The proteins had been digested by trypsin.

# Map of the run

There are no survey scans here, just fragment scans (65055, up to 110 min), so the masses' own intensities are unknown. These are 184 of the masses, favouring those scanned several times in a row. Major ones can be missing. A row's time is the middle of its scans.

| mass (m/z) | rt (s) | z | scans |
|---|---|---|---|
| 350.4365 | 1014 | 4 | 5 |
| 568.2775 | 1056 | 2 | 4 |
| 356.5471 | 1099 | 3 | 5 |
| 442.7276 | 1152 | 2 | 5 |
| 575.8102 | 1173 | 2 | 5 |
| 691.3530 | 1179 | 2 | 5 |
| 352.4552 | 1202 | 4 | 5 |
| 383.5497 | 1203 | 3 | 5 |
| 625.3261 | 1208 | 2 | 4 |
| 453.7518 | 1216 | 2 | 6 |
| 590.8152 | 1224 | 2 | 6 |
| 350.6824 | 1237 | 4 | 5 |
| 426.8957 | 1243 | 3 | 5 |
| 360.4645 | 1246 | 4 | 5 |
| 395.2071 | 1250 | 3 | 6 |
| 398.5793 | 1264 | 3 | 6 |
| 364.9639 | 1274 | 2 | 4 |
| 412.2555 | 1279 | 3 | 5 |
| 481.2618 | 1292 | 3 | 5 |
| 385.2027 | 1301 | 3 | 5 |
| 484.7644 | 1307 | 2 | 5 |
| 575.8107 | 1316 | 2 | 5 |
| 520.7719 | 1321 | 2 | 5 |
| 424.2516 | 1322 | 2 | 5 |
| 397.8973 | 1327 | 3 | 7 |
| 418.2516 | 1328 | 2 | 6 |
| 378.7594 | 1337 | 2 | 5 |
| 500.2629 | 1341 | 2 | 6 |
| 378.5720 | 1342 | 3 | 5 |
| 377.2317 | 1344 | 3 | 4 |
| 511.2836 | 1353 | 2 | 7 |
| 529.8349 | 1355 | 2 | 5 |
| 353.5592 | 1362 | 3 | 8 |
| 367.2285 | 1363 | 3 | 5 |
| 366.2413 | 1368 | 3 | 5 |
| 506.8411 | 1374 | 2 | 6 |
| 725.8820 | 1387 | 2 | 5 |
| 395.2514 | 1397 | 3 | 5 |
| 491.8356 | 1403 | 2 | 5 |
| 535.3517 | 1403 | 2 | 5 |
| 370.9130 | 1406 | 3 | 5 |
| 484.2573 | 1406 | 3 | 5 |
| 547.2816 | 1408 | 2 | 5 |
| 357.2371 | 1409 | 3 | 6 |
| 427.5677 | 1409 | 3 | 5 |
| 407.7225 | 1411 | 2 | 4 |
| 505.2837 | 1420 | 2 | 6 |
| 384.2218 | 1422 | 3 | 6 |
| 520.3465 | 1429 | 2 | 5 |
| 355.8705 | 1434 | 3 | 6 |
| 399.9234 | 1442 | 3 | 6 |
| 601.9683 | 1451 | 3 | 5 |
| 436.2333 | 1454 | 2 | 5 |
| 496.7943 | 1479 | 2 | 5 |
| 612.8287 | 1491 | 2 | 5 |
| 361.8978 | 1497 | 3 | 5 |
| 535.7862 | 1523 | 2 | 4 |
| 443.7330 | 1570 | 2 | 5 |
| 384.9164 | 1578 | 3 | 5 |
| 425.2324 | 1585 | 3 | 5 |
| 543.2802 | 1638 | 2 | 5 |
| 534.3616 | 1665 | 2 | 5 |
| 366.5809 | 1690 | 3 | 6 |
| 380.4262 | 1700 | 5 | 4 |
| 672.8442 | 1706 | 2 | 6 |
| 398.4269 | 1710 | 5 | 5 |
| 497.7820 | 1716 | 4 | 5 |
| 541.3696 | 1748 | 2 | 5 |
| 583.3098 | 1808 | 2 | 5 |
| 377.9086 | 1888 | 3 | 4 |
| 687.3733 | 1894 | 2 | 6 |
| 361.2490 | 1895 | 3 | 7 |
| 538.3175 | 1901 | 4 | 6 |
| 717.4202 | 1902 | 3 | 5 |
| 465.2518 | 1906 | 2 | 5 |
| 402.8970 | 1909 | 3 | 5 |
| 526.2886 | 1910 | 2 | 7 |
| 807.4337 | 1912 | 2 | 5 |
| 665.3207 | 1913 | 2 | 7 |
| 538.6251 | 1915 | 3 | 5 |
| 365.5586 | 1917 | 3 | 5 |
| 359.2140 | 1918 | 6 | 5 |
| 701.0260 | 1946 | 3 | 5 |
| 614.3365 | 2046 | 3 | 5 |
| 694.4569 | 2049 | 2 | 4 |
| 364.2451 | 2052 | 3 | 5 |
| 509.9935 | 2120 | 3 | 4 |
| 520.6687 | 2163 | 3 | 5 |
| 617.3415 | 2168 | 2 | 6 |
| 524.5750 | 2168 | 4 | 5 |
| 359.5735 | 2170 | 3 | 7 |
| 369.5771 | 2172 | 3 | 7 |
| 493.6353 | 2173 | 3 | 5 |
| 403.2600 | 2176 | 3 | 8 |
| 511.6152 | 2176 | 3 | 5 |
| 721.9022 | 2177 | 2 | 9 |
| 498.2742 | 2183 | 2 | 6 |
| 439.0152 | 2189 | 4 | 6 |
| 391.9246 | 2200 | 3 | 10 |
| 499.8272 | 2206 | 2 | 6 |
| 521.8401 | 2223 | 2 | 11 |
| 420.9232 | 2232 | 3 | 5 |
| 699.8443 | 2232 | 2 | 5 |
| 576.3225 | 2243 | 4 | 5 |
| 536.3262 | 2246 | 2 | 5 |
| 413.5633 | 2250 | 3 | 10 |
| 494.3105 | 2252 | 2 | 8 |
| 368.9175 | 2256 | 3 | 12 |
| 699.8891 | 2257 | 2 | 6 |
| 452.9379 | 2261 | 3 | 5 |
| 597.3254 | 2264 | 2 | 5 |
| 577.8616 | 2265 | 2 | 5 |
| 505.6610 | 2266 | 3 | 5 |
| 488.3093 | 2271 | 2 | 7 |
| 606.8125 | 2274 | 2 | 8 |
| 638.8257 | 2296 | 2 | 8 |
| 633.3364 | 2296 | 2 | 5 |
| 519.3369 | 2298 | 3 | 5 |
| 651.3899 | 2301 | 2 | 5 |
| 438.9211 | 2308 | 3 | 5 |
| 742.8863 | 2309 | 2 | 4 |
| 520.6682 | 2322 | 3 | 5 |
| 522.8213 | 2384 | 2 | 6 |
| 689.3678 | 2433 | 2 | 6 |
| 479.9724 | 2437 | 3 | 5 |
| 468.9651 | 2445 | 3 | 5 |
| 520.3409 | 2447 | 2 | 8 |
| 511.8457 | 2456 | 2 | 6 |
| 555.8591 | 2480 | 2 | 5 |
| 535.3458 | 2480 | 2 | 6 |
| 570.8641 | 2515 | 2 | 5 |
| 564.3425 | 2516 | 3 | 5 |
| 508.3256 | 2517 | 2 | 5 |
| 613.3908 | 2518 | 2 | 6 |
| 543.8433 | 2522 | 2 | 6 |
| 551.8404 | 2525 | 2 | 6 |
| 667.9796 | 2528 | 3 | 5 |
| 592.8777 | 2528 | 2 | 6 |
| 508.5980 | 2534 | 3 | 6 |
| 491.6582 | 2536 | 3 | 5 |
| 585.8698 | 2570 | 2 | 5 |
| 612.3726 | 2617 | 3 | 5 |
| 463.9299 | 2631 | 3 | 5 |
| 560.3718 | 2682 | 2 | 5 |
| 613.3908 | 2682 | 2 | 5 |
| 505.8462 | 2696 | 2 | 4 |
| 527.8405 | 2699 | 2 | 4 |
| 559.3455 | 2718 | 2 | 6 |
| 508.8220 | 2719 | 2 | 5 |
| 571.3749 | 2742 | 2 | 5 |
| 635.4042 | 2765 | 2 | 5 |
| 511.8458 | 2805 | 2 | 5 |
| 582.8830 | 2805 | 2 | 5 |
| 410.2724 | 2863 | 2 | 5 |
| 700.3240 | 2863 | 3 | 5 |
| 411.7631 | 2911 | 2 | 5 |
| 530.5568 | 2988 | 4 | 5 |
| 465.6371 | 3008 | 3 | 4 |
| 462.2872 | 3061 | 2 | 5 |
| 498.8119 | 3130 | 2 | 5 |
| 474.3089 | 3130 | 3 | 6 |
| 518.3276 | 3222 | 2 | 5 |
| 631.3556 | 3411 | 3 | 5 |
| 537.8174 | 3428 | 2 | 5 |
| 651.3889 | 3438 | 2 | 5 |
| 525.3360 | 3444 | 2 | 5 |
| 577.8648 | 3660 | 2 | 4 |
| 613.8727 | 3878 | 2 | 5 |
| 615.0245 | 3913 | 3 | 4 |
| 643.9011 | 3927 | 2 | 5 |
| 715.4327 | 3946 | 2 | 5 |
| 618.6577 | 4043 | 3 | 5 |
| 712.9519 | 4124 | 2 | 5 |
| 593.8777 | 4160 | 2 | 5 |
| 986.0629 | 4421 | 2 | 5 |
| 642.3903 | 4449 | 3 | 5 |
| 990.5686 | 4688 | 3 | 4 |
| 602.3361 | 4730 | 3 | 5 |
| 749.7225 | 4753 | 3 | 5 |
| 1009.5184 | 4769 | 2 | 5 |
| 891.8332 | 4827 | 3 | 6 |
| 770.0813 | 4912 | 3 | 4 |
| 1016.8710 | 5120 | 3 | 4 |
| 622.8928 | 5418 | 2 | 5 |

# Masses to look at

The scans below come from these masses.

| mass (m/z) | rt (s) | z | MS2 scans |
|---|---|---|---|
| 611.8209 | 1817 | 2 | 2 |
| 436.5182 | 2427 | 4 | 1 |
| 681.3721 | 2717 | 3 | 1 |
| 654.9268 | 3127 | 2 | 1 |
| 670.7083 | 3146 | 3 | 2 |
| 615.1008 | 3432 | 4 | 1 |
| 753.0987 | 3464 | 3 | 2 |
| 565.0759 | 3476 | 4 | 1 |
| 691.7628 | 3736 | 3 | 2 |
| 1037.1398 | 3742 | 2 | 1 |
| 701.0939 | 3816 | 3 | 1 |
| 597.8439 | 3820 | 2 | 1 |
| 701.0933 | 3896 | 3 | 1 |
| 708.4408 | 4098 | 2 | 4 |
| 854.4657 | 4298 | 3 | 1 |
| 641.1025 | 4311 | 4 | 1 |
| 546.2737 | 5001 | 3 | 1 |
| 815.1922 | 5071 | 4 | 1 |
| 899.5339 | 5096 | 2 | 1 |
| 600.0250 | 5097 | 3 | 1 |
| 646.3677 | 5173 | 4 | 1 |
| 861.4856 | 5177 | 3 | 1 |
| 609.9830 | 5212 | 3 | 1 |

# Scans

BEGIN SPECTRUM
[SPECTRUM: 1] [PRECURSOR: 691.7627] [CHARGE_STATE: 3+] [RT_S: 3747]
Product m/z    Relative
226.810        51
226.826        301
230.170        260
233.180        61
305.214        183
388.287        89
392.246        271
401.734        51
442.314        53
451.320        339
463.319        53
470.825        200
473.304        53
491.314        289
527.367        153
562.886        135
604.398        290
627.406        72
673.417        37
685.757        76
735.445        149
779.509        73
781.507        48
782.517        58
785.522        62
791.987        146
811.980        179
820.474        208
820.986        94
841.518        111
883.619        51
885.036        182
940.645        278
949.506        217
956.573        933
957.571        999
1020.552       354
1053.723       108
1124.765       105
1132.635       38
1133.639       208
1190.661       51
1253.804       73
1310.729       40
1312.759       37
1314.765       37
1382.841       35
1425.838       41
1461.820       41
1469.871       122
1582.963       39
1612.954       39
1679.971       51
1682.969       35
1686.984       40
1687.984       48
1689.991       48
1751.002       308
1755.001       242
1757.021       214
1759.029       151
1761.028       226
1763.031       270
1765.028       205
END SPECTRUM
Peak identities: 451.320 y1 +K[+304.2071], 883.619 y2 +K[+304.2071], 442.314 y2^2, 940.645 y3 +G, 470.825 y3^2, 1053.723 y4 +L, 527.367 y4^2, 1124.765 y5 +A, 562.886 y5^2, 1253.804 y6 +E, 627.406 y6^2, 1382.841 y7 +E, 1469.871 y8 +S, 735.445 y8^2, 1582.963 y9 +L, 791.987 y9^2, 841.518 y10^2 +V, 392.246 b1 +[+304.2071]-S, 491.314 b2 +V, 604.398 b3 +L, 820.474 b5 +SE, 949.506 b6 +E, 1020.552 b7 +A, 1133.639 b8 +L, 1190.661 b9 +G, 811.980 b10^2 +K[+304.2071], 473.304 b2-18, 673.417 b4-18, 463.319 a2, 685.757 precursor-18^3, 305.214 cleaved tag
What it could be:
  [+304.2071]-SVLSEEALGK[+304.2071]K[+304.2071], 99%

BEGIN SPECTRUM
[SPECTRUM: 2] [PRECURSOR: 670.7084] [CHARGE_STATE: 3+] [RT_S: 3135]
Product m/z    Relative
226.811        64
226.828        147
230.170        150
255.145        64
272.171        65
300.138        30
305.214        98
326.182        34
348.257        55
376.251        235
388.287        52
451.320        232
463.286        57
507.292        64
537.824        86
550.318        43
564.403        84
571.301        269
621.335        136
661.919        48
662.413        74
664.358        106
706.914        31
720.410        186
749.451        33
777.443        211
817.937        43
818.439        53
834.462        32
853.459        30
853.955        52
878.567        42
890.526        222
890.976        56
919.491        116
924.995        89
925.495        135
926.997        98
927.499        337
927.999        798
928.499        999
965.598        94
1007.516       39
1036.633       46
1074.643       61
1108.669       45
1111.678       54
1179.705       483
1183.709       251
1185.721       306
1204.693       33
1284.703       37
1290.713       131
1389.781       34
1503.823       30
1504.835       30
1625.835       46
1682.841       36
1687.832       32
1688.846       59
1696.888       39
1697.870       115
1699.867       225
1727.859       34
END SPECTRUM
Peak identities: 272.171 y2 +PR, 571.301 y5 +PMA, 1074.643 y7 +AK[+304.2071], 537.824 y7^2, 1290.713 y9 +SE, 1389.781 y10 +V, 1503.823 y11 +N, 817.937 y12^2 +M, 376.251 b1 +[+304.2071]-A, 507.292 b2 +M, 621.335 b3 +N, 720.410 b4 +V, 1007.516 b7 +SEA, 834.462 b10^2 +K[+304.2071]PM, 255.145 y2-17, 326.182 y3-17, 348.257 a1, 305.214 cleaved tag, 818.439 y12^2 13C, 1504.835 y11 13C
What it could be:
  [+304.2071]-AMNVSEAK[+304.2071]PMAPR, 99%
Another precursor seems to contribute: [+304.2071]-ASSNLIK[+304.2071], charge 2, m/z 670.92; its peaks: 451.320 y1, 463.286 b2, 550.318 b3, 564.403 y2, 664.358 b4, 777.443 b5, 878.567 y5, 890.526 b6, 965.598 y6

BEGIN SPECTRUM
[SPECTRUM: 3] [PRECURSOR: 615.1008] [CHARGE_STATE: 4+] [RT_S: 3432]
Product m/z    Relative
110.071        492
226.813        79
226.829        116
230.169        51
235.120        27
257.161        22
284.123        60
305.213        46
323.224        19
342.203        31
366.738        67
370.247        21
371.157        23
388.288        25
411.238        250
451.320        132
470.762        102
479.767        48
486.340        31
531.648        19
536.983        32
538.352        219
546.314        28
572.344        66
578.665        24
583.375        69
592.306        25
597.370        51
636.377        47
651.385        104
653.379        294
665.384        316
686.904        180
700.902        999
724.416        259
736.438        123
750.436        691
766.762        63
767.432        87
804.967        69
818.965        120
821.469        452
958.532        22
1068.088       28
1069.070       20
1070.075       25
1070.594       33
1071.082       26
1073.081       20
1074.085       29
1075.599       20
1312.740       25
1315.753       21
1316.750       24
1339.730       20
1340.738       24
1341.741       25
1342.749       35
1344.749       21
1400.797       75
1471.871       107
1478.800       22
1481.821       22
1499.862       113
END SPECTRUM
Peak identities: 451.320 y1 +K[+304.2071], 538.352 y2 +S, 653.379 y3 +D, 724.416 y4 +A, 821.469 y5 +P, 411.238 y5^2, 958.532 y6 +H, 479.767 y6^2, 366.738 b4^2, 572.344 b9^2, 665.384 b10^2 +W, 1400.797 b11 +A, 700.902 b11^2, 1499.862 b12 +V, 750.436 b12^2, 818.965 b13^2 +H, 546.314 b13^3, 578.665 b14^3 +P, 470.762 y6-18^2, 1312.740 b10-17, 1471.871 a12, 235.120 internal HP, 284.123 internal PAD, 371.157 internal PADS, 110.071 immonium H, 305.213 cleaved tag
What it could be:
  [+304.2071]-TGIRPVGTGWAVHPADSK[+304.2071], 99%

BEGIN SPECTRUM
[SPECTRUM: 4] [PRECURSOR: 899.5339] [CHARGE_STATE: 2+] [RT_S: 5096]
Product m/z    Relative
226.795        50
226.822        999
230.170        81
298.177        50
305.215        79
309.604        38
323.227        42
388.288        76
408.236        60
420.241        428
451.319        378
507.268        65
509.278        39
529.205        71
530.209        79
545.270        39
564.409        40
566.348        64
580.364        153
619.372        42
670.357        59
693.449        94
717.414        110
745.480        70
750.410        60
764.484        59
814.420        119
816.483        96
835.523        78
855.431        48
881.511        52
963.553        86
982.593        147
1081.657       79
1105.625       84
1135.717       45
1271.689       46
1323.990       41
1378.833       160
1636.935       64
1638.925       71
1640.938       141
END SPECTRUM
Peak identities: 451.319 y1 +K[+304.2071], 580.364 y2 +E, 693.449 y3 +I, 764.484 y4 +A, 835.523 y5 +A, 982.593 y6 +F, 1081.657 y7 +V, 1378.833 y10 +PSI, 420.241 b1 +[+304.2071]-D, 717.414 b4 +PSI, 816.483 b5 +V, 963.553 b6 +F, 1105.625 b8 +AA, 298.177 internal PSI, 305.215 cleaved tag
What it could be:
  [+304.2071]-DPSIVFAAIEK[+304.2071], 99%

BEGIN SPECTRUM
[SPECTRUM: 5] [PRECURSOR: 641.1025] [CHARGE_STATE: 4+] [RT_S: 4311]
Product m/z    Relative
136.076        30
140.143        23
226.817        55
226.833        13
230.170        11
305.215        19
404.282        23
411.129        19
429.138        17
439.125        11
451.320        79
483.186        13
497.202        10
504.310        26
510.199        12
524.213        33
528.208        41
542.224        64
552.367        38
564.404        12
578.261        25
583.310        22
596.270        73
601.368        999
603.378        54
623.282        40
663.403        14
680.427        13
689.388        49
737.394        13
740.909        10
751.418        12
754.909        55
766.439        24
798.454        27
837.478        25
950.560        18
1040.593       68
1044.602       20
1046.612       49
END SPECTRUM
Peak identities: 451.320 y1 +K[+304.2071], 552.367 y2 +T, 680.427 y3 +Q, 504.310 b2 +[+304.2071]-AQ, 603.378 b3 +V, 766.439 b4 +Y, 837.478 b5 +A, 950.560 b6 +L, 663.403 y3-17, 136.076 immonium Y, 305.215 cleaved tag
What it could be:
  [+304.2071]-AQVYALNTSDGTVAWQTK[+304.2071], 90%

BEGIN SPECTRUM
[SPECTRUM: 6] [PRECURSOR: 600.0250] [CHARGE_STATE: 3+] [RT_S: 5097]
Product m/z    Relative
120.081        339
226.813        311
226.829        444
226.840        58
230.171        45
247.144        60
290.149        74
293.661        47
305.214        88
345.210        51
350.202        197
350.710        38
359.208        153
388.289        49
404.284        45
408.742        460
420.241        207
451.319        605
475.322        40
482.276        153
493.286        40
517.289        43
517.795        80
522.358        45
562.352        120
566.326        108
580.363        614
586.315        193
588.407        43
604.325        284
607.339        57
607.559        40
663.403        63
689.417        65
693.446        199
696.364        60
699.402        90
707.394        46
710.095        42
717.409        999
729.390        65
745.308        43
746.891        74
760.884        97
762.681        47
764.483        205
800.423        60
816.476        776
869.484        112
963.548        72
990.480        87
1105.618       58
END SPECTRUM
Same neutral mass as scan 4, at another charge and at about the same time. Shared peaks include that scan's b4, b5, b6, b8, y1, y2, y3 and y4.
Peak identities: 451.319 y1 +K[+304.2071], 580.363 y2 +E, 693.446 y3 +I, 764.483 y4 +A, 420.241 b1 +[+304.2071]-D, 517.289 b2 +P, 604.325 b3 +S, 717.409 b4 +I, 816.476 b5 +V, 963.548 b6 +F, 1105.618 b8 +AA, 562.352 y2-18, 586.315 b3-18, 699.402 b4-18, 689.417 a4, 247.144 internal VF, 290.149 internal FAA, 120.081 immonium F, 305.214 cleaved tag
What it could be:
  [+304.2071]-DPSIVFAAIEK[+304.2071], 99%

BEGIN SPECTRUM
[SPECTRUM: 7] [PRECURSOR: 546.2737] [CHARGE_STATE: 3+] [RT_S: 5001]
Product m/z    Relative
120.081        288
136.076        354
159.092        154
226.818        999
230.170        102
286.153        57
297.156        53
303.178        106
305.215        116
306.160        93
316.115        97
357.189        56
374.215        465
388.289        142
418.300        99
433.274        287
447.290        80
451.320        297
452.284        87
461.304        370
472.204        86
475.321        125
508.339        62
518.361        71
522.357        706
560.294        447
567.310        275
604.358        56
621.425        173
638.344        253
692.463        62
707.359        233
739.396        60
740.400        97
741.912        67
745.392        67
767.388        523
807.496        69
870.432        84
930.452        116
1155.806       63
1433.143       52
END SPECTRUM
Peak identities: 303.178 y3 +GAR, 374.215 y4 +A, 560.294 y5 +W, 707.359 y6 +F, 870.432 y7 +Y, 452.284 b1 +[+304.2071]-F, 567.310 b2 +D, 638.344 b3 +A, 767.388 b4 +E, 930.452 b5 +Y, 286.153 y3-17, 357.189 y4-17, 739.396 a4, 316.115 internal DAE, 120.081 immonium F, 136.076 immonium Y, 159.092 immonium W, 305.215 cleaved tag
What it could be:
  [+304.2071]-FDAEYFWAGAR, 99%

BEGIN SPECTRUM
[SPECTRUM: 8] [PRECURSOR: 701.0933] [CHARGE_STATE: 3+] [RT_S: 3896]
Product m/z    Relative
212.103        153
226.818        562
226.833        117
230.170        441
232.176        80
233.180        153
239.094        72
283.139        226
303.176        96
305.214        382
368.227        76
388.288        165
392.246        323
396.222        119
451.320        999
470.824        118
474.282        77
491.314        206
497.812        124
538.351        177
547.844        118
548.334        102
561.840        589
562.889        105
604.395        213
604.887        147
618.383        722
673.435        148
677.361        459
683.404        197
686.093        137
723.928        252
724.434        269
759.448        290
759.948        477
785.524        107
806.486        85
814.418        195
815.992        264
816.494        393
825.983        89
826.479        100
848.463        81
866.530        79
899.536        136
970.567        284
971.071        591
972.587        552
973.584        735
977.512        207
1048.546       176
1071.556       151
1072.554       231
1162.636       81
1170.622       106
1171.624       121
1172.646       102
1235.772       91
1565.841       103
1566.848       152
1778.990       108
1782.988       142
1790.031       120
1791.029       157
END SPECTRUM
Against scan 1, the neutral mass is about 27.99 Da heavier. The peaks in common include that scan's b1, b2, b3, y1, y3^2 and y5^2. Moved by the same mass, divided by the ion's charge: that scan's b5 to 848.463, b6 to 977.512, b7 to 1048.546, b10^2 to 825.983.
Peak identities: 451.320 y1 +K[+304.2071], 470.824 y3^2 +GK[+304.2071], 562.889 y5^2 +AL, 392.246 b1 +[+304.2071]-S, 491.314 b2 +V, 604.395 b3 +L, 848.463 b5 +S[+27.9949]E, 977.512 b6 +E, 1048.546 b7 +A, 825.983 b10^2 +LGK[+304.2071], 305.214 cleaved tag, 826.479 b10^2 13C
What it could be:
  [+304.2071]-SVLS[+27.9949]EEALGK[+304.2071]K[+304.2071], 90%

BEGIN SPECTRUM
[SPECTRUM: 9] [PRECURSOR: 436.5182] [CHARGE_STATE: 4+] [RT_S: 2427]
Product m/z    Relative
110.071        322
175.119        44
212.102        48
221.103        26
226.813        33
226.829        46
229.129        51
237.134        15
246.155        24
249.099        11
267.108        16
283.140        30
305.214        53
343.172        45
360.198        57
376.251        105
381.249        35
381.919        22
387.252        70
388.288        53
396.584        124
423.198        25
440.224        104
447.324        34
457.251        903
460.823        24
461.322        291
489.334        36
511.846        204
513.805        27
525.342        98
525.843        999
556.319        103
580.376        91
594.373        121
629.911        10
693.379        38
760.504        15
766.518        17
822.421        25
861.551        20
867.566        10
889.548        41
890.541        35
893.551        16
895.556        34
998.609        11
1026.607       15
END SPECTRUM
Peak identities: 175.119 y1 +R, 246.155 y2 +A, 360.198 y3 +N, 457.251 y4 +P, 229.129 y4^2, 556.319 y5 +V, 693.379 y6 +H, 822.421 y7 +E, 376.251 b1 +[+304.2071]-A, 489.334 b2 +L, 461.322 b3^2 +K[+304.2071], 525.843 b4^2 +E, 594.373 b5^2 +H, 396.584 b5^3, 343.172 y3-17, 440.224 y4-17, 212.102 internal PN, 237.134 internal HV, 249.099 internal EH-18, 267.108 internal EH, 283.140 internal PNA, 110.071 immonium H, 305.214 cleaved tag
What it could be:
  [+304.2071]-ALK[+304.2071]EHVPNAR, 99%

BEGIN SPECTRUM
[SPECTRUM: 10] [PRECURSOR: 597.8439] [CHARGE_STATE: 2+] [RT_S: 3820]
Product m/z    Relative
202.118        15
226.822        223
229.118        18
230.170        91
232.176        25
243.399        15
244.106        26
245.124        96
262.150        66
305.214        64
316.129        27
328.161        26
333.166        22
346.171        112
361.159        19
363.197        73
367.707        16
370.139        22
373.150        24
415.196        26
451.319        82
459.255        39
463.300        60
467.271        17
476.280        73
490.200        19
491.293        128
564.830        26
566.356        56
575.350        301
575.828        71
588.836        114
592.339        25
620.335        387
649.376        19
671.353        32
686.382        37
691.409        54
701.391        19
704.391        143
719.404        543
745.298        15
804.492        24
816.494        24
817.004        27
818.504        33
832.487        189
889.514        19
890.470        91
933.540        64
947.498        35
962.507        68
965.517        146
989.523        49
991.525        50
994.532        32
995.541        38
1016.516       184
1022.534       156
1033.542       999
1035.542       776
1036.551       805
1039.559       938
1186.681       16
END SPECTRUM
Peak identities: 262.150 y2 +SR, 363.197 y3 +T, 476.280 y4 +I, 575.350 y5 +V, 704.391 y6 +E, 491.293 b1 +[+304.2071]-W, 620.335 b2 +E, 719.404 b3 +V, 832.487 b4 +I, 933.540 b5 +T, 245.124 y2-17, 346.171 y3-17, 459.255 y4-17, 686.382 y6-18, 701.391 b3-18, 463.300 a1, 592.339 a2, 691.409 a3, 804.492 a4, 588.836 precursor-18^2, 305.214 cleaved tag
What it could be:
  [+304.2071]-WEVITSR, 99%

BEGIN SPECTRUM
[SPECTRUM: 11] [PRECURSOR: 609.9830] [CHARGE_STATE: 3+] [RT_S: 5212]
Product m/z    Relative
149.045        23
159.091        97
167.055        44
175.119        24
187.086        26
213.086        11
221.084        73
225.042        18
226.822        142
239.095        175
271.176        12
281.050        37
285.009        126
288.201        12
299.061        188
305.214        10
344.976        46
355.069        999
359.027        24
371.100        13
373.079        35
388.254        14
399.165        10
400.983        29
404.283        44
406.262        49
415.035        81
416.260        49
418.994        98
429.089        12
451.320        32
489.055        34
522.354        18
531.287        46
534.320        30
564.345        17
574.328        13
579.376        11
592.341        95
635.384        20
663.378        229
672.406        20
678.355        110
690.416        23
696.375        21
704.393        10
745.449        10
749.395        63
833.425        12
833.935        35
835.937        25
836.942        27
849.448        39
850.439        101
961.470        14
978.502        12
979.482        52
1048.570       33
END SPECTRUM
Peak identities: 175.119 y1 +R, 288.201 y2 +I, 416.260 y3 +Q, 531.287 y4 +D, 678.355 y5 +F, 749.395 y6 +A, 850.439 y7 +T, 979.482 y8 +E, 406.262 b1 +[+304.2071]-T, 592.341 b2 +W, 663.378 b3 +A, 849.448 b4 +W, 978.502 b5 +E, 271.176 y2-17, 961.470 y8-18, 574.328 b2-18, 564.345 a2, 635.384 a3, 159.091 immonium W, 305.214 cleaved tag
What it could be:
  [+304.2071]-TWAWETAFDQIR, 99%

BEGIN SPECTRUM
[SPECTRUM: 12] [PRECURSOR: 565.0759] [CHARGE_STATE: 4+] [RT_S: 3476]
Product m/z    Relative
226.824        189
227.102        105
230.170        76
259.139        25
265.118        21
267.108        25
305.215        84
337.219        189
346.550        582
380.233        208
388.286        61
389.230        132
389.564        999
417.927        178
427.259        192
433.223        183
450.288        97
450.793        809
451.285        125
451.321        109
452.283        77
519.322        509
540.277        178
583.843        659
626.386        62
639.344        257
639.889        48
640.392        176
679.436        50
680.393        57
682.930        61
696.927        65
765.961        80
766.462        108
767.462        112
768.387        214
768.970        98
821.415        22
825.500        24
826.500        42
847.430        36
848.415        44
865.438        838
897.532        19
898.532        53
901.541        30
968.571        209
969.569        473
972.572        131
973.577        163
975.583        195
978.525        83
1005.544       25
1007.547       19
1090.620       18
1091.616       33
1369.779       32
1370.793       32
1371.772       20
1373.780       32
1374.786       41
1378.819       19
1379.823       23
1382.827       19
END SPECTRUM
Peak identities: 540.277 y4, 639.344 y5 +V, 768.387 y6 +E, 865.438 y7 +P, 433.223 y7^2, 978.525 y8 +I, 1091.616 y9 +I, 450.793 b2^2 +[+304.2071]-YK[+304.2071], 519.322 b3^2 +H, 346.550 b3^3, 583.843 b4^2 +E, 389.564 b4^3, 427.259 b5^3 +I, 696.927 b6^2 +I, 259.139 y2-17, 847.430 y7-18, 848.415 y7-17, 227.102 internal PE, 265.118 internal TY, 267.108 internal HE, 305.215 cleaved tag
What it could be:
  [+304.2071]-YK[+304.2071]HEIIPEVTYTR, 99%

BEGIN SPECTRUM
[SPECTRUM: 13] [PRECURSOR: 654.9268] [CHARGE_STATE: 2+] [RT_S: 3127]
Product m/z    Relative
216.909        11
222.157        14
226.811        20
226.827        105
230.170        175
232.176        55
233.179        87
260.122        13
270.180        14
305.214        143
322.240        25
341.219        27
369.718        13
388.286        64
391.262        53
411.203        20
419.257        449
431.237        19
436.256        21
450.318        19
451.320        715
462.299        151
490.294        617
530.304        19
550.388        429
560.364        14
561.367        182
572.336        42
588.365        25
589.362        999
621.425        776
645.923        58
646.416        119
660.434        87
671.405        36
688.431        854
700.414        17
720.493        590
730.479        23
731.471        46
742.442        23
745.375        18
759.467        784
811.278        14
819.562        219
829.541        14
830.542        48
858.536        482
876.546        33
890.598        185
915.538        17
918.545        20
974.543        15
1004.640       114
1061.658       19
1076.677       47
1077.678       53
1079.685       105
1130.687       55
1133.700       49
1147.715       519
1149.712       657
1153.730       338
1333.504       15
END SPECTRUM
Peak identities: 451.320 y1 +K[+304.2071], 550.388 y2 +V, 621.425 y3 +A, 720.493 y4 +V, 819.562 y5 +V, 890.598 y6 +A, 419.257 b1 +[+304.2071]-N, 490.294 b2 +A, 589.362 b3 +V, 688.431 b4 +V, 759.467 b5 +A, 858.536 b6 +V, 572.336 b3-17, 671.405 b4-17, 742.442 b5-17, 391.262 a1, 462.299 a2, 561.367 a3, 660.434 a4, 731.471 a5, 830.542 a6, 645.923 precursor-18^2, 646.416 precursor-17^2, 270.180 internal AVV, 341.219 internal AVVA, 305.214 cleaved tag
What it could be:
  [+304.2071]-NAVVAVK[+304.2071], 99%

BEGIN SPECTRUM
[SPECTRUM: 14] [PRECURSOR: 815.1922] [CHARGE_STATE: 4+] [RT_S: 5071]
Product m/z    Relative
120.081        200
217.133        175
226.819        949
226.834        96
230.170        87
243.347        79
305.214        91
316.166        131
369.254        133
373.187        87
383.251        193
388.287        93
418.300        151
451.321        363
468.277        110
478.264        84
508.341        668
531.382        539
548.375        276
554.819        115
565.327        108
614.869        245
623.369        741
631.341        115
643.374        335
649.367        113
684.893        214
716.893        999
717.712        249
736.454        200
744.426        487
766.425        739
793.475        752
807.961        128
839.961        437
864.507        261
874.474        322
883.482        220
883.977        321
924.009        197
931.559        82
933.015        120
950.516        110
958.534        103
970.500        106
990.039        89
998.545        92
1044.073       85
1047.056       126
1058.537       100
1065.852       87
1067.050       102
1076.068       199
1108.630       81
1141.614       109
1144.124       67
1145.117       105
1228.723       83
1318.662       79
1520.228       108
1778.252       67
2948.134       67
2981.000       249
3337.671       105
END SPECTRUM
Peak identities: 451.321 y1 +K[+304.2071], 508.341 y2 +G, 623.369 y3 +D, 736.454 y4 +L, 793.475 y5 +G, 864.507 y6 +A, 1108.630 y8 +PF, 554.819 y8^2, 418.300 b1 +[+304.2071]-I, 931.559 b5, 565.327 b7^2 +PT, 1228.723 b8 +V, 614.869 b8^2, 643.374 b9^2 +G, 716.893 b10^2 +M[+15.9949], 766.425 b11^2 +V, 839.961 b12^2 +F, 883.482 b13^2 +S, 933.015 b14^2 +V, 990.039 b15^2 +N, 1047.056 b16^2 +N, 631.341 y10-18^2, 874.474 b13-18^2, 924.009 b14-18^2, 1067.050 b17-17^2, 316.166 internal PFA, 373.187 internal GPFA, 120.081 immonium F, 305.214 cleaved tag, 883.977 b13^2 13C
What it could be:
  [+304.2071]-IRVEEPTVGM[+15.9949]VFSVNNGPFAGLDGK[+304.2071], 99%

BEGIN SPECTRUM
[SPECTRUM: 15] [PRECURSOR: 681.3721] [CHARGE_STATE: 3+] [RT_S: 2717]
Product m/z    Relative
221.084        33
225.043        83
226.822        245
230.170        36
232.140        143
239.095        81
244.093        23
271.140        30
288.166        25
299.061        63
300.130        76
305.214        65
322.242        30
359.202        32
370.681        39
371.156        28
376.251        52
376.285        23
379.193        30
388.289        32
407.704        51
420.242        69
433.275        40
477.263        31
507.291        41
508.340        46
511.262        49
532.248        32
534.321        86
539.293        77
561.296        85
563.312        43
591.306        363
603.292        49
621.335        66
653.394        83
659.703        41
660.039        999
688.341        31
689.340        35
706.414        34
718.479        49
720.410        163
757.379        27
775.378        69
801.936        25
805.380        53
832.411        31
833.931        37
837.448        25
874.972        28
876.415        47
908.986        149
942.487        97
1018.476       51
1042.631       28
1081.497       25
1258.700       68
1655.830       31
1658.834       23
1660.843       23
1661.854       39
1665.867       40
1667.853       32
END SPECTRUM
Peak identities: 288.166 y2 +P[+15.9949]R, 359.202 y3 +A, 603.292 y5 +PM[+15.9949], 833.931 y12^2, 376.251 b1 +[+304.2071]-A, 507.291 b2 +M, 621.335 b3 +N, 271.140 y2-17, 539.293 y5-64, 1042.631 y7-64, 1258.700 y9-64, 801.936 y12-64^2, 660.039 precursor-64^3, 305.214 cleaved tag
What it could be:
  [+304.2071]-AMNVSEAK[+304.2071]PM[+15.9949]AP[+15.9949]R, 35%

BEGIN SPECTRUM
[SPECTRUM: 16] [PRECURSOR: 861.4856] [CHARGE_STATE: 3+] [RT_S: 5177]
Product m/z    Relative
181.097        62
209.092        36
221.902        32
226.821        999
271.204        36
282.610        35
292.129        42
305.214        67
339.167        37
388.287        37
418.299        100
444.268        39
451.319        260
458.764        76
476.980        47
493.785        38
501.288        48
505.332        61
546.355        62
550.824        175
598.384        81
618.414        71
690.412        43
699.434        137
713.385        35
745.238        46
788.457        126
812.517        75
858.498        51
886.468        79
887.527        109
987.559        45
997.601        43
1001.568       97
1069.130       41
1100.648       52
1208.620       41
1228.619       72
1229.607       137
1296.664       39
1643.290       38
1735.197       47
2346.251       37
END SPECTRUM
Peak identities: 451.319 y1 +K[+304.2071], 598.384 y2 +F, 699.434 y3 +T, 812.517 y4 +L, 997.601 y6 +NA, 418.299 b1 +[+304.2071]-L, 546.355 b2 +Q, 788.457 b5 +GGQ, 887.527 b6 +V, 1001.568 b7 +N, 1100.648 b8 +V, 305.214 cleaved tag
What it could be:
  [+304.2071]-LQGGQVNVDDLAANALTFK[+304.2071], 99%

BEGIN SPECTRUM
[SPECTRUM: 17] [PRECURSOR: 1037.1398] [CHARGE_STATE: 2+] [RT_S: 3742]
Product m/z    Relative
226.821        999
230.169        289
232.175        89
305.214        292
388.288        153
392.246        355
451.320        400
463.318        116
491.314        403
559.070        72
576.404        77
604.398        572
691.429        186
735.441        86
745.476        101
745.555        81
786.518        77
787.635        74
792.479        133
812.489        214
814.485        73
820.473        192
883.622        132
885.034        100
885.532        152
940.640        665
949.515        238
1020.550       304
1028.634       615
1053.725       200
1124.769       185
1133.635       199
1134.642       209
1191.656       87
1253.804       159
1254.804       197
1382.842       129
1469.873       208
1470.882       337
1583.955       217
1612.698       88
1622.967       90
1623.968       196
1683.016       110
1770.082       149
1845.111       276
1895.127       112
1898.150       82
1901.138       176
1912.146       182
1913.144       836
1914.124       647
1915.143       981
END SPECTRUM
Same neutral mass as scan 1, at another charge and at about the same time. Shared peaks include that scan's y2, y3, y4, y5, y6, y7, y8 and y8^2.
Peak identities: 451.320 y1 +K[+304.2071], 883.622 y2 +K[+304.2071], 940.640 y3 +G, 1053.725 y4 +L, 1124.769 y5 +A, 1253.804 y6 +E, 1382.842 y7 +E, 1469.873 y8 +S, 735.441 y8^2, 392.246 b1 +[+304.2071]-S, 491.314 b2 +V, 604.398 b3 +L, 691.429 b4 +S, 820.473 b5 +E, 949.515 b6 +E, 1020.550 b7 +A, 1133.635 b8 +L, 1622.967 b10 +GK[+304.2071], 463.318 a2, 576.404 a3, 792.479 a5, 1028.634 precursor-17^2, 305.214 cleaved tag, 1134.642 b8 13C, 1254.804 y6 13C, 1470.882 y8 13C
What it could be:
  [+304.2071]-SVLSEEALGK[+304.2071]K[+304.2071], 99%

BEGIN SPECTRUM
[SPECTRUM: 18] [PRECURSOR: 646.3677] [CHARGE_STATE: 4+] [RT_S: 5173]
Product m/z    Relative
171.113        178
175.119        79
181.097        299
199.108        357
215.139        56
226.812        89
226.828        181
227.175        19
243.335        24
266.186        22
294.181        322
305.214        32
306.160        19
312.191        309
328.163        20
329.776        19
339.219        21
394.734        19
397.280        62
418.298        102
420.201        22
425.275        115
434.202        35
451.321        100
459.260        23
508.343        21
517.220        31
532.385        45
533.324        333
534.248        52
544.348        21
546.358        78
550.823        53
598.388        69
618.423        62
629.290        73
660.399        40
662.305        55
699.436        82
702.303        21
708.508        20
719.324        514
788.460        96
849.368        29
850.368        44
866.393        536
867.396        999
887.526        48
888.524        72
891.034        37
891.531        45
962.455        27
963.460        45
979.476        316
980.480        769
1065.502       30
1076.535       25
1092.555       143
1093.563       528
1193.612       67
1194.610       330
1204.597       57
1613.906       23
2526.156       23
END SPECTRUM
The same neutral mass as scan 16, in a different charge state and at about the same time. The peaks in common include scan 16's b1, b2, b5, b6, y1, y2 and y3.
Peak identities: 451.321 y1 +K[+304.2071], 598.388 y2 +F, 699.436 y3 +T, 418.298 b1 +[+304.2071]-L, 546.358 b2 +Q, 660.399 b4 +GG, 788.460 b5 +Q, 887.526 b6 +V, 305.214 cleaved tag
What it could be:
  [+304.2071]-LQGGQVNVDDLAANALTFK[+304.2071], 90%

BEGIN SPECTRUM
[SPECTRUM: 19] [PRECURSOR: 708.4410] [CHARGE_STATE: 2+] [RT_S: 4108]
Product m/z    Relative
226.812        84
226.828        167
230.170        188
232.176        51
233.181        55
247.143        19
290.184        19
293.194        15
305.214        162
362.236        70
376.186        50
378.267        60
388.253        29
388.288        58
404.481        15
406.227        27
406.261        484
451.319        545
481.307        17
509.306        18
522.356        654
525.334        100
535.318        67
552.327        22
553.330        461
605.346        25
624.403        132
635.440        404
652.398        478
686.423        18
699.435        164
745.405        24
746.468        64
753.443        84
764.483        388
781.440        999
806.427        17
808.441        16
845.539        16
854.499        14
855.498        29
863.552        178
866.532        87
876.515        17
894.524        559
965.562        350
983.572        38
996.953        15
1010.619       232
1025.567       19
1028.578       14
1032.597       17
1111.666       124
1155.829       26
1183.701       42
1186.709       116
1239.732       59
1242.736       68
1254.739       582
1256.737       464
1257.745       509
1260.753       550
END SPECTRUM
Peak identities: 451.319 y1 +K[+304.2071], 522.356 y2 +A, 635.440 y3 +I, 764.483 y4 +E, 863.552 y5 +V, 1010.619 y6 +F, 406.261 b1 +[+304.2071]-T, 553.330 b2 +F, 652.398 b3 +V, 781.440 b4 +E, 894.524 b5 +I, 965.562 b6 +A, 746.468 y4-18, 845.539 y5-18, 535.318 b2-18, 876.515 b5-18, 378.267 a1, 525.334 a2, 624.403 a3, 753.443 a4, 866.532 a5, 699.435 precursor-18^2, 247.143 internal FV, 376.186 internal FVE, 305.214 cleaved tag
What it could be:
  [+304.2071]-TFVEIAK[+304.2071], 99%

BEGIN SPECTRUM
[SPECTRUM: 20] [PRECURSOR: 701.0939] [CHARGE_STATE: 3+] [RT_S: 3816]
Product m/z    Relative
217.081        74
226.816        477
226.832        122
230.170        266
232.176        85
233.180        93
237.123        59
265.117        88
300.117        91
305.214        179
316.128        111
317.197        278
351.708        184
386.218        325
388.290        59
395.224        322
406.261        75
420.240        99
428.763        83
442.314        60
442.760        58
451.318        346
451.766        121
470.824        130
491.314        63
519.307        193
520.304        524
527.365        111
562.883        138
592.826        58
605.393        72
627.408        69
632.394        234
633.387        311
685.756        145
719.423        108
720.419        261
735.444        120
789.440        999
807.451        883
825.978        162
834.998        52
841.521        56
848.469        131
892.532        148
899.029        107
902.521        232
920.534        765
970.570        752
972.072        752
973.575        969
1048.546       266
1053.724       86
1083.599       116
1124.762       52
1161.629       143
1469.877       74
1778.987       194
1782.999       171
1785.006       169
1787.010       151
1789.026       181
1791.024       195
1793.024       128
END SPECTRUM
Same precursor as scan 8. A modification may sit on another residue here, which would move the fragments between the two sites. Recurring here: scan 8's b5, b7, b10^2, y1, y3^2 and y5^2.
Peak identities: 451.318 y1 +K[+304.2071], 442.314 y2^2 +K[+304.2071], 470.824 y3^2 +G, 1053.724 y4 +L, 527.365 y4^2, 1124.762 y5 +A, 562.883 y5^2, 627.408 y6^2 +E, 1469.877 y8 +SE, 735.444 y8^2, 841.521 y10^2 +VL, 420.240 b1 +[+304.2071]-S[+27.9949], 519.307 b2 +V, 632.394 b3 +L, 719.423 b4 +S, 848.469 b5 +E, 1048.546 b7 +EA, 1161.629 b8 +L, 825.978 b10^2 +GK[+304.2071], 491.314 a2, 305.214 cleaved tag
What it could be:
  [+304.2071]-S[+27.9949]VLSEEALGK[+304.2071]K[+304.2071], 90%

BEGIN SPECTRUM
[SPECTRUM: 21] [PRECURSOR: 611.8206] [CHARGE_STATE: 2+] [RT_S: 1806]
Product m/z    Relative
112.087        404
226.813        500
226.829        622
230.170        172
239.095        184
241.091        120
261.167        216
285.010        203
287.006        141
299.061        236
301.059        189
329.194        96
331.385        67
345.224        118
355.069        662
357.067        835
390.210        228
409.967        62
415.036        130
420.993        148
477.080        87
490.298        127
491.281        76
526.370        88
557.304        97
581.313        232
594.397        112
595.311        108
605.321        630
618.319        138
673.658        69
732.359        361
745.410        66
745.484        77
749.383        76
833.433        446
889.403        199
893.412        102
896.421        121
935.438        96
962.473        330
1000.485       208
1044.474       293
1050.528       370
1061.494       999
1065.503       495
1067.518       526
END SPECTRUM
Peak identities: 345.224 y3 +GLR, 618.319 y6 +GSE, 732.359 y7 +N, 491.281 b2 +[+304.2071]-AD, 605.321 b3 +N, 935.438 b7, 112.087 immonium R-17
What it could be:
  [+304.2071]-ADNGSEGLR, 90%

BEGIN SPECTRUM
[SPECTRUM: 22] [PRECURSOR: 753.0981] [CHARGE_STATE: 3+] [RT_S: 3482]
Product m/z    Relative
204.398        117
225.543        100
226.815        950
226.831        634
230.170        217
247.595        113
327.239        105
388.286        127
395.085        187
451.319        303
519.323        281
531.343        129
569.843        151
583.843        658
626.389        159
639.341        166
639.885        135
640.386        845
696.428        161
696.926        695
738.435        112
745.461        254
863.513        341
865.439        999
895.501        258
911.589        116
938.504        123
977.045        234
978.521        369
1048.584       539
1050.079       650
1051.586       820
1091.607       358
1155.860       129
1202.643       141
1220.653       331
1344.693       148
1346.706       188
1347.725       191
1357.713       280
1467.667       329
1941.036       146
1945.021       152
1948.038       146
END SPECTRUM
The same neutral mass as scan 12, at another charge and at about the same time. Shared peaks include that scan's b3^2, b4^2, b6^2, y5, y7, y8 and y9.
Peak identities: 639.341 y5, 865.439 y7 +PE, 978.521 y8 +I, 1091.607 y9 +I, 1220.653 y10 +E, 1357.713 y11 +H, 895.501 y12^2 +K[+304.2071], 519.323 b3^2 +[+304.2071]-YK[+304.2071]H, 583.843 b4^2 +E, 640.386 b5^2 +I, 696.926 b6^2 +I, 745.461 b7^2 +P, 1202.643 y10-18
What it could be:
  [+304.2071]-YK[+304.2071]HEIIPEVTYTR, 99%

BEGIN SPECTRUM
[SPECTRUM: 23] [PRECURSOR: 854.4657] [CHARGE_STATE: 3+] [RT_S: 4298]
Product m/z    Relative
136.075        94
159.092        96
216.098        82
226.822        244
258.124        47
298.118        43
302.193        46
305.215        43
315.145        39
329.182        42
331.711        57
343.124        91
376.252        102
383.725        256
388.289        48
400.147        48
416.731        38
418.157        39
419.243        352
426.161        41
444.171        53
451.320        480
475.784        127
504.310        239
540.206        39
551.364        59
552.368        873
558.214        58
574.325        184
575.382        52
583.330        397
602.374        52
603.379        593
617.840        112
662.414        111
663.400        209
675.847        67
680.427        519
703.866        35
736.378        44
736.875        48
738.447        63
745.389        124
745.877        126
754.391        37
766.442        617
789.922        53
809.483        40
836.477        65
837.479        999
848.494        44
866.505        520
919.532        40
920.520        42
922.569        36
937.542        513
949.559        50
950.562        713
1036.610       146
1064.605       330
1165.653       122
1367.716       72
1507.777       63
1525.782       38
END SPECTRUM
The same neutral mass as scan 5, in a different charge state and at about the same time. Recurring here: scan 5's b2, b3, b4, b5, b6, y1, y2 and y3.
Peak identities: 451.320 y1 +K[+304.2071], 552.368 y2 +T, 680.427 y3 +Q, 866.505 y4 +W, 937.542 y5 +A, 1036.610 y6 +V, 376.252 b1 +[+304.2071]-A, 504.310 b2 +Q, 603.379 b3 +V, 766.442 b4 +Y, 837.479 b5 +A, 950.562 b6 +L, 1064.605 b7 +N, 1165.653 b8 +T, 1367.716 b10 +SD, 1525.782 b12 +GT, 662.414 y3-18, 663.400 y3-17, 331.711 y3-18^2, 848.494 y4-18, 919.532 y5-18, 920.520 y5-17, 1507.777 b12-18, 575.382 a3, 738.447 a4, 809.483 a5, 922.569 a6, 216.098 internal NT, 258.124 internal AW, 315.145 internal WQ, 329.182 internal LNT, 418.157 internal NTSD, 136.075 immonium Y, 159.092 immonium W, 305.215 cleaved tag
What it could be:
  [+304.2071]-AQVYALNTSDGTVAWQTK[+304.2071], 99%

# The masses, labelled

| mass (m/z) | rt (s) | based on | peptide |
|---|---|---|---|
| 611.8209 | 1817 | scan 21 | [+304.2071]-ADNGSEGLR |
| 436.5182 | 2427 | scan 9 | [+304.2071]-ALK[+304.2071]EHVPNAR |
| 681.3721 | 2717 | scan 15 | [+304.2071]-AMNVSEAK[+304.2071]PM[+15.9949]AP[+15.9949]R (only a guess) |
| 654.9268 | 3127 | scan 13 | [+304.2071]-NAVVAVK[+304.2071] |
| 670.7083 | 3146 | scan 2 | [+304.2071]-AMNVSEAK[+304.2071]PMAPR |
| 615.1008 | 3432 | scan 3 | [+304.2071]-TGIRPVGTGWAVHPADSK[+304.2071] |
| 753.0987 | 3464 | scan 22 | [+304.2071]-YK[+304.2071]HEIIPEVTYTR |
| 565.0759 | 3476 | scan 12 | [+304.2071]-YK[+304.2071]HEIIPEVTYTR |
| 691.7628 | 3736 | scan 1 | [+304.2071]-SVLSEEALGK[+304.2071]K[+304.2071] |
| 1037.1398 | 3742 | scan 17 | [+304.2071]-SVLSEEALGK[+304.2071]K[+304.2071] |
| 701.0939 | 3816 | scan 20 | [+304.2071]-S[+27.9949]VLSEEALGK[+304.2071]K[+304.2071] |
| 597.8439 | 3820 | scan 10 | [+304.2071]-WEVITSR |
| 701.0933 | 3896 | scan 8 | [+304.2071]-SVLS[+27.9949]EEALGK[+304.2071]K[+304.2071] |
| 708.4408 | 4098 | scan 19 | [+304.2071]-TFVEIAK[+304.2071] |
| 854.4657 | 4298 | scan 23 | [+304.2071]-AQVYALNTSDGTVAWQTK[+304.2071] |
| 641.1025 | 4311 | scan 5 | [+304.2071]-AQVYALNTSDGTVAWQTK[+304.2071] |
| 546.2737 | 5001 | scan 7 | [+304.2071]-FDAEYFWAGAR |
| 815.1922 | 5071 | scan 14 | [+304.2071]-IRVEEPTVGM[+15.9949]VFSVNNGPFAGLDGK[+304.2071] |
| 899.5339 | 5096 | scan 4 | [+304.2071]-DPSIVFAAIEK[+304.2071] |
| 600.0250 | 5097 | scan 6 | [+304.2071]-DPSIVFAAIEK[+304.2071] |
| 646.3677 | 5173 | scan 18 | [+304.2071]-LQGGQVNVDDLAANALTFK[+304.2071] |
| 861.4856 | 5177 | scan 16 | [+304.2071]-LQGGQVNVDDLAANALTFK[+304.2071] |
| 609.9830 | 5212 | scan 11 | [+304.2071]-TWAWETAFDQIR |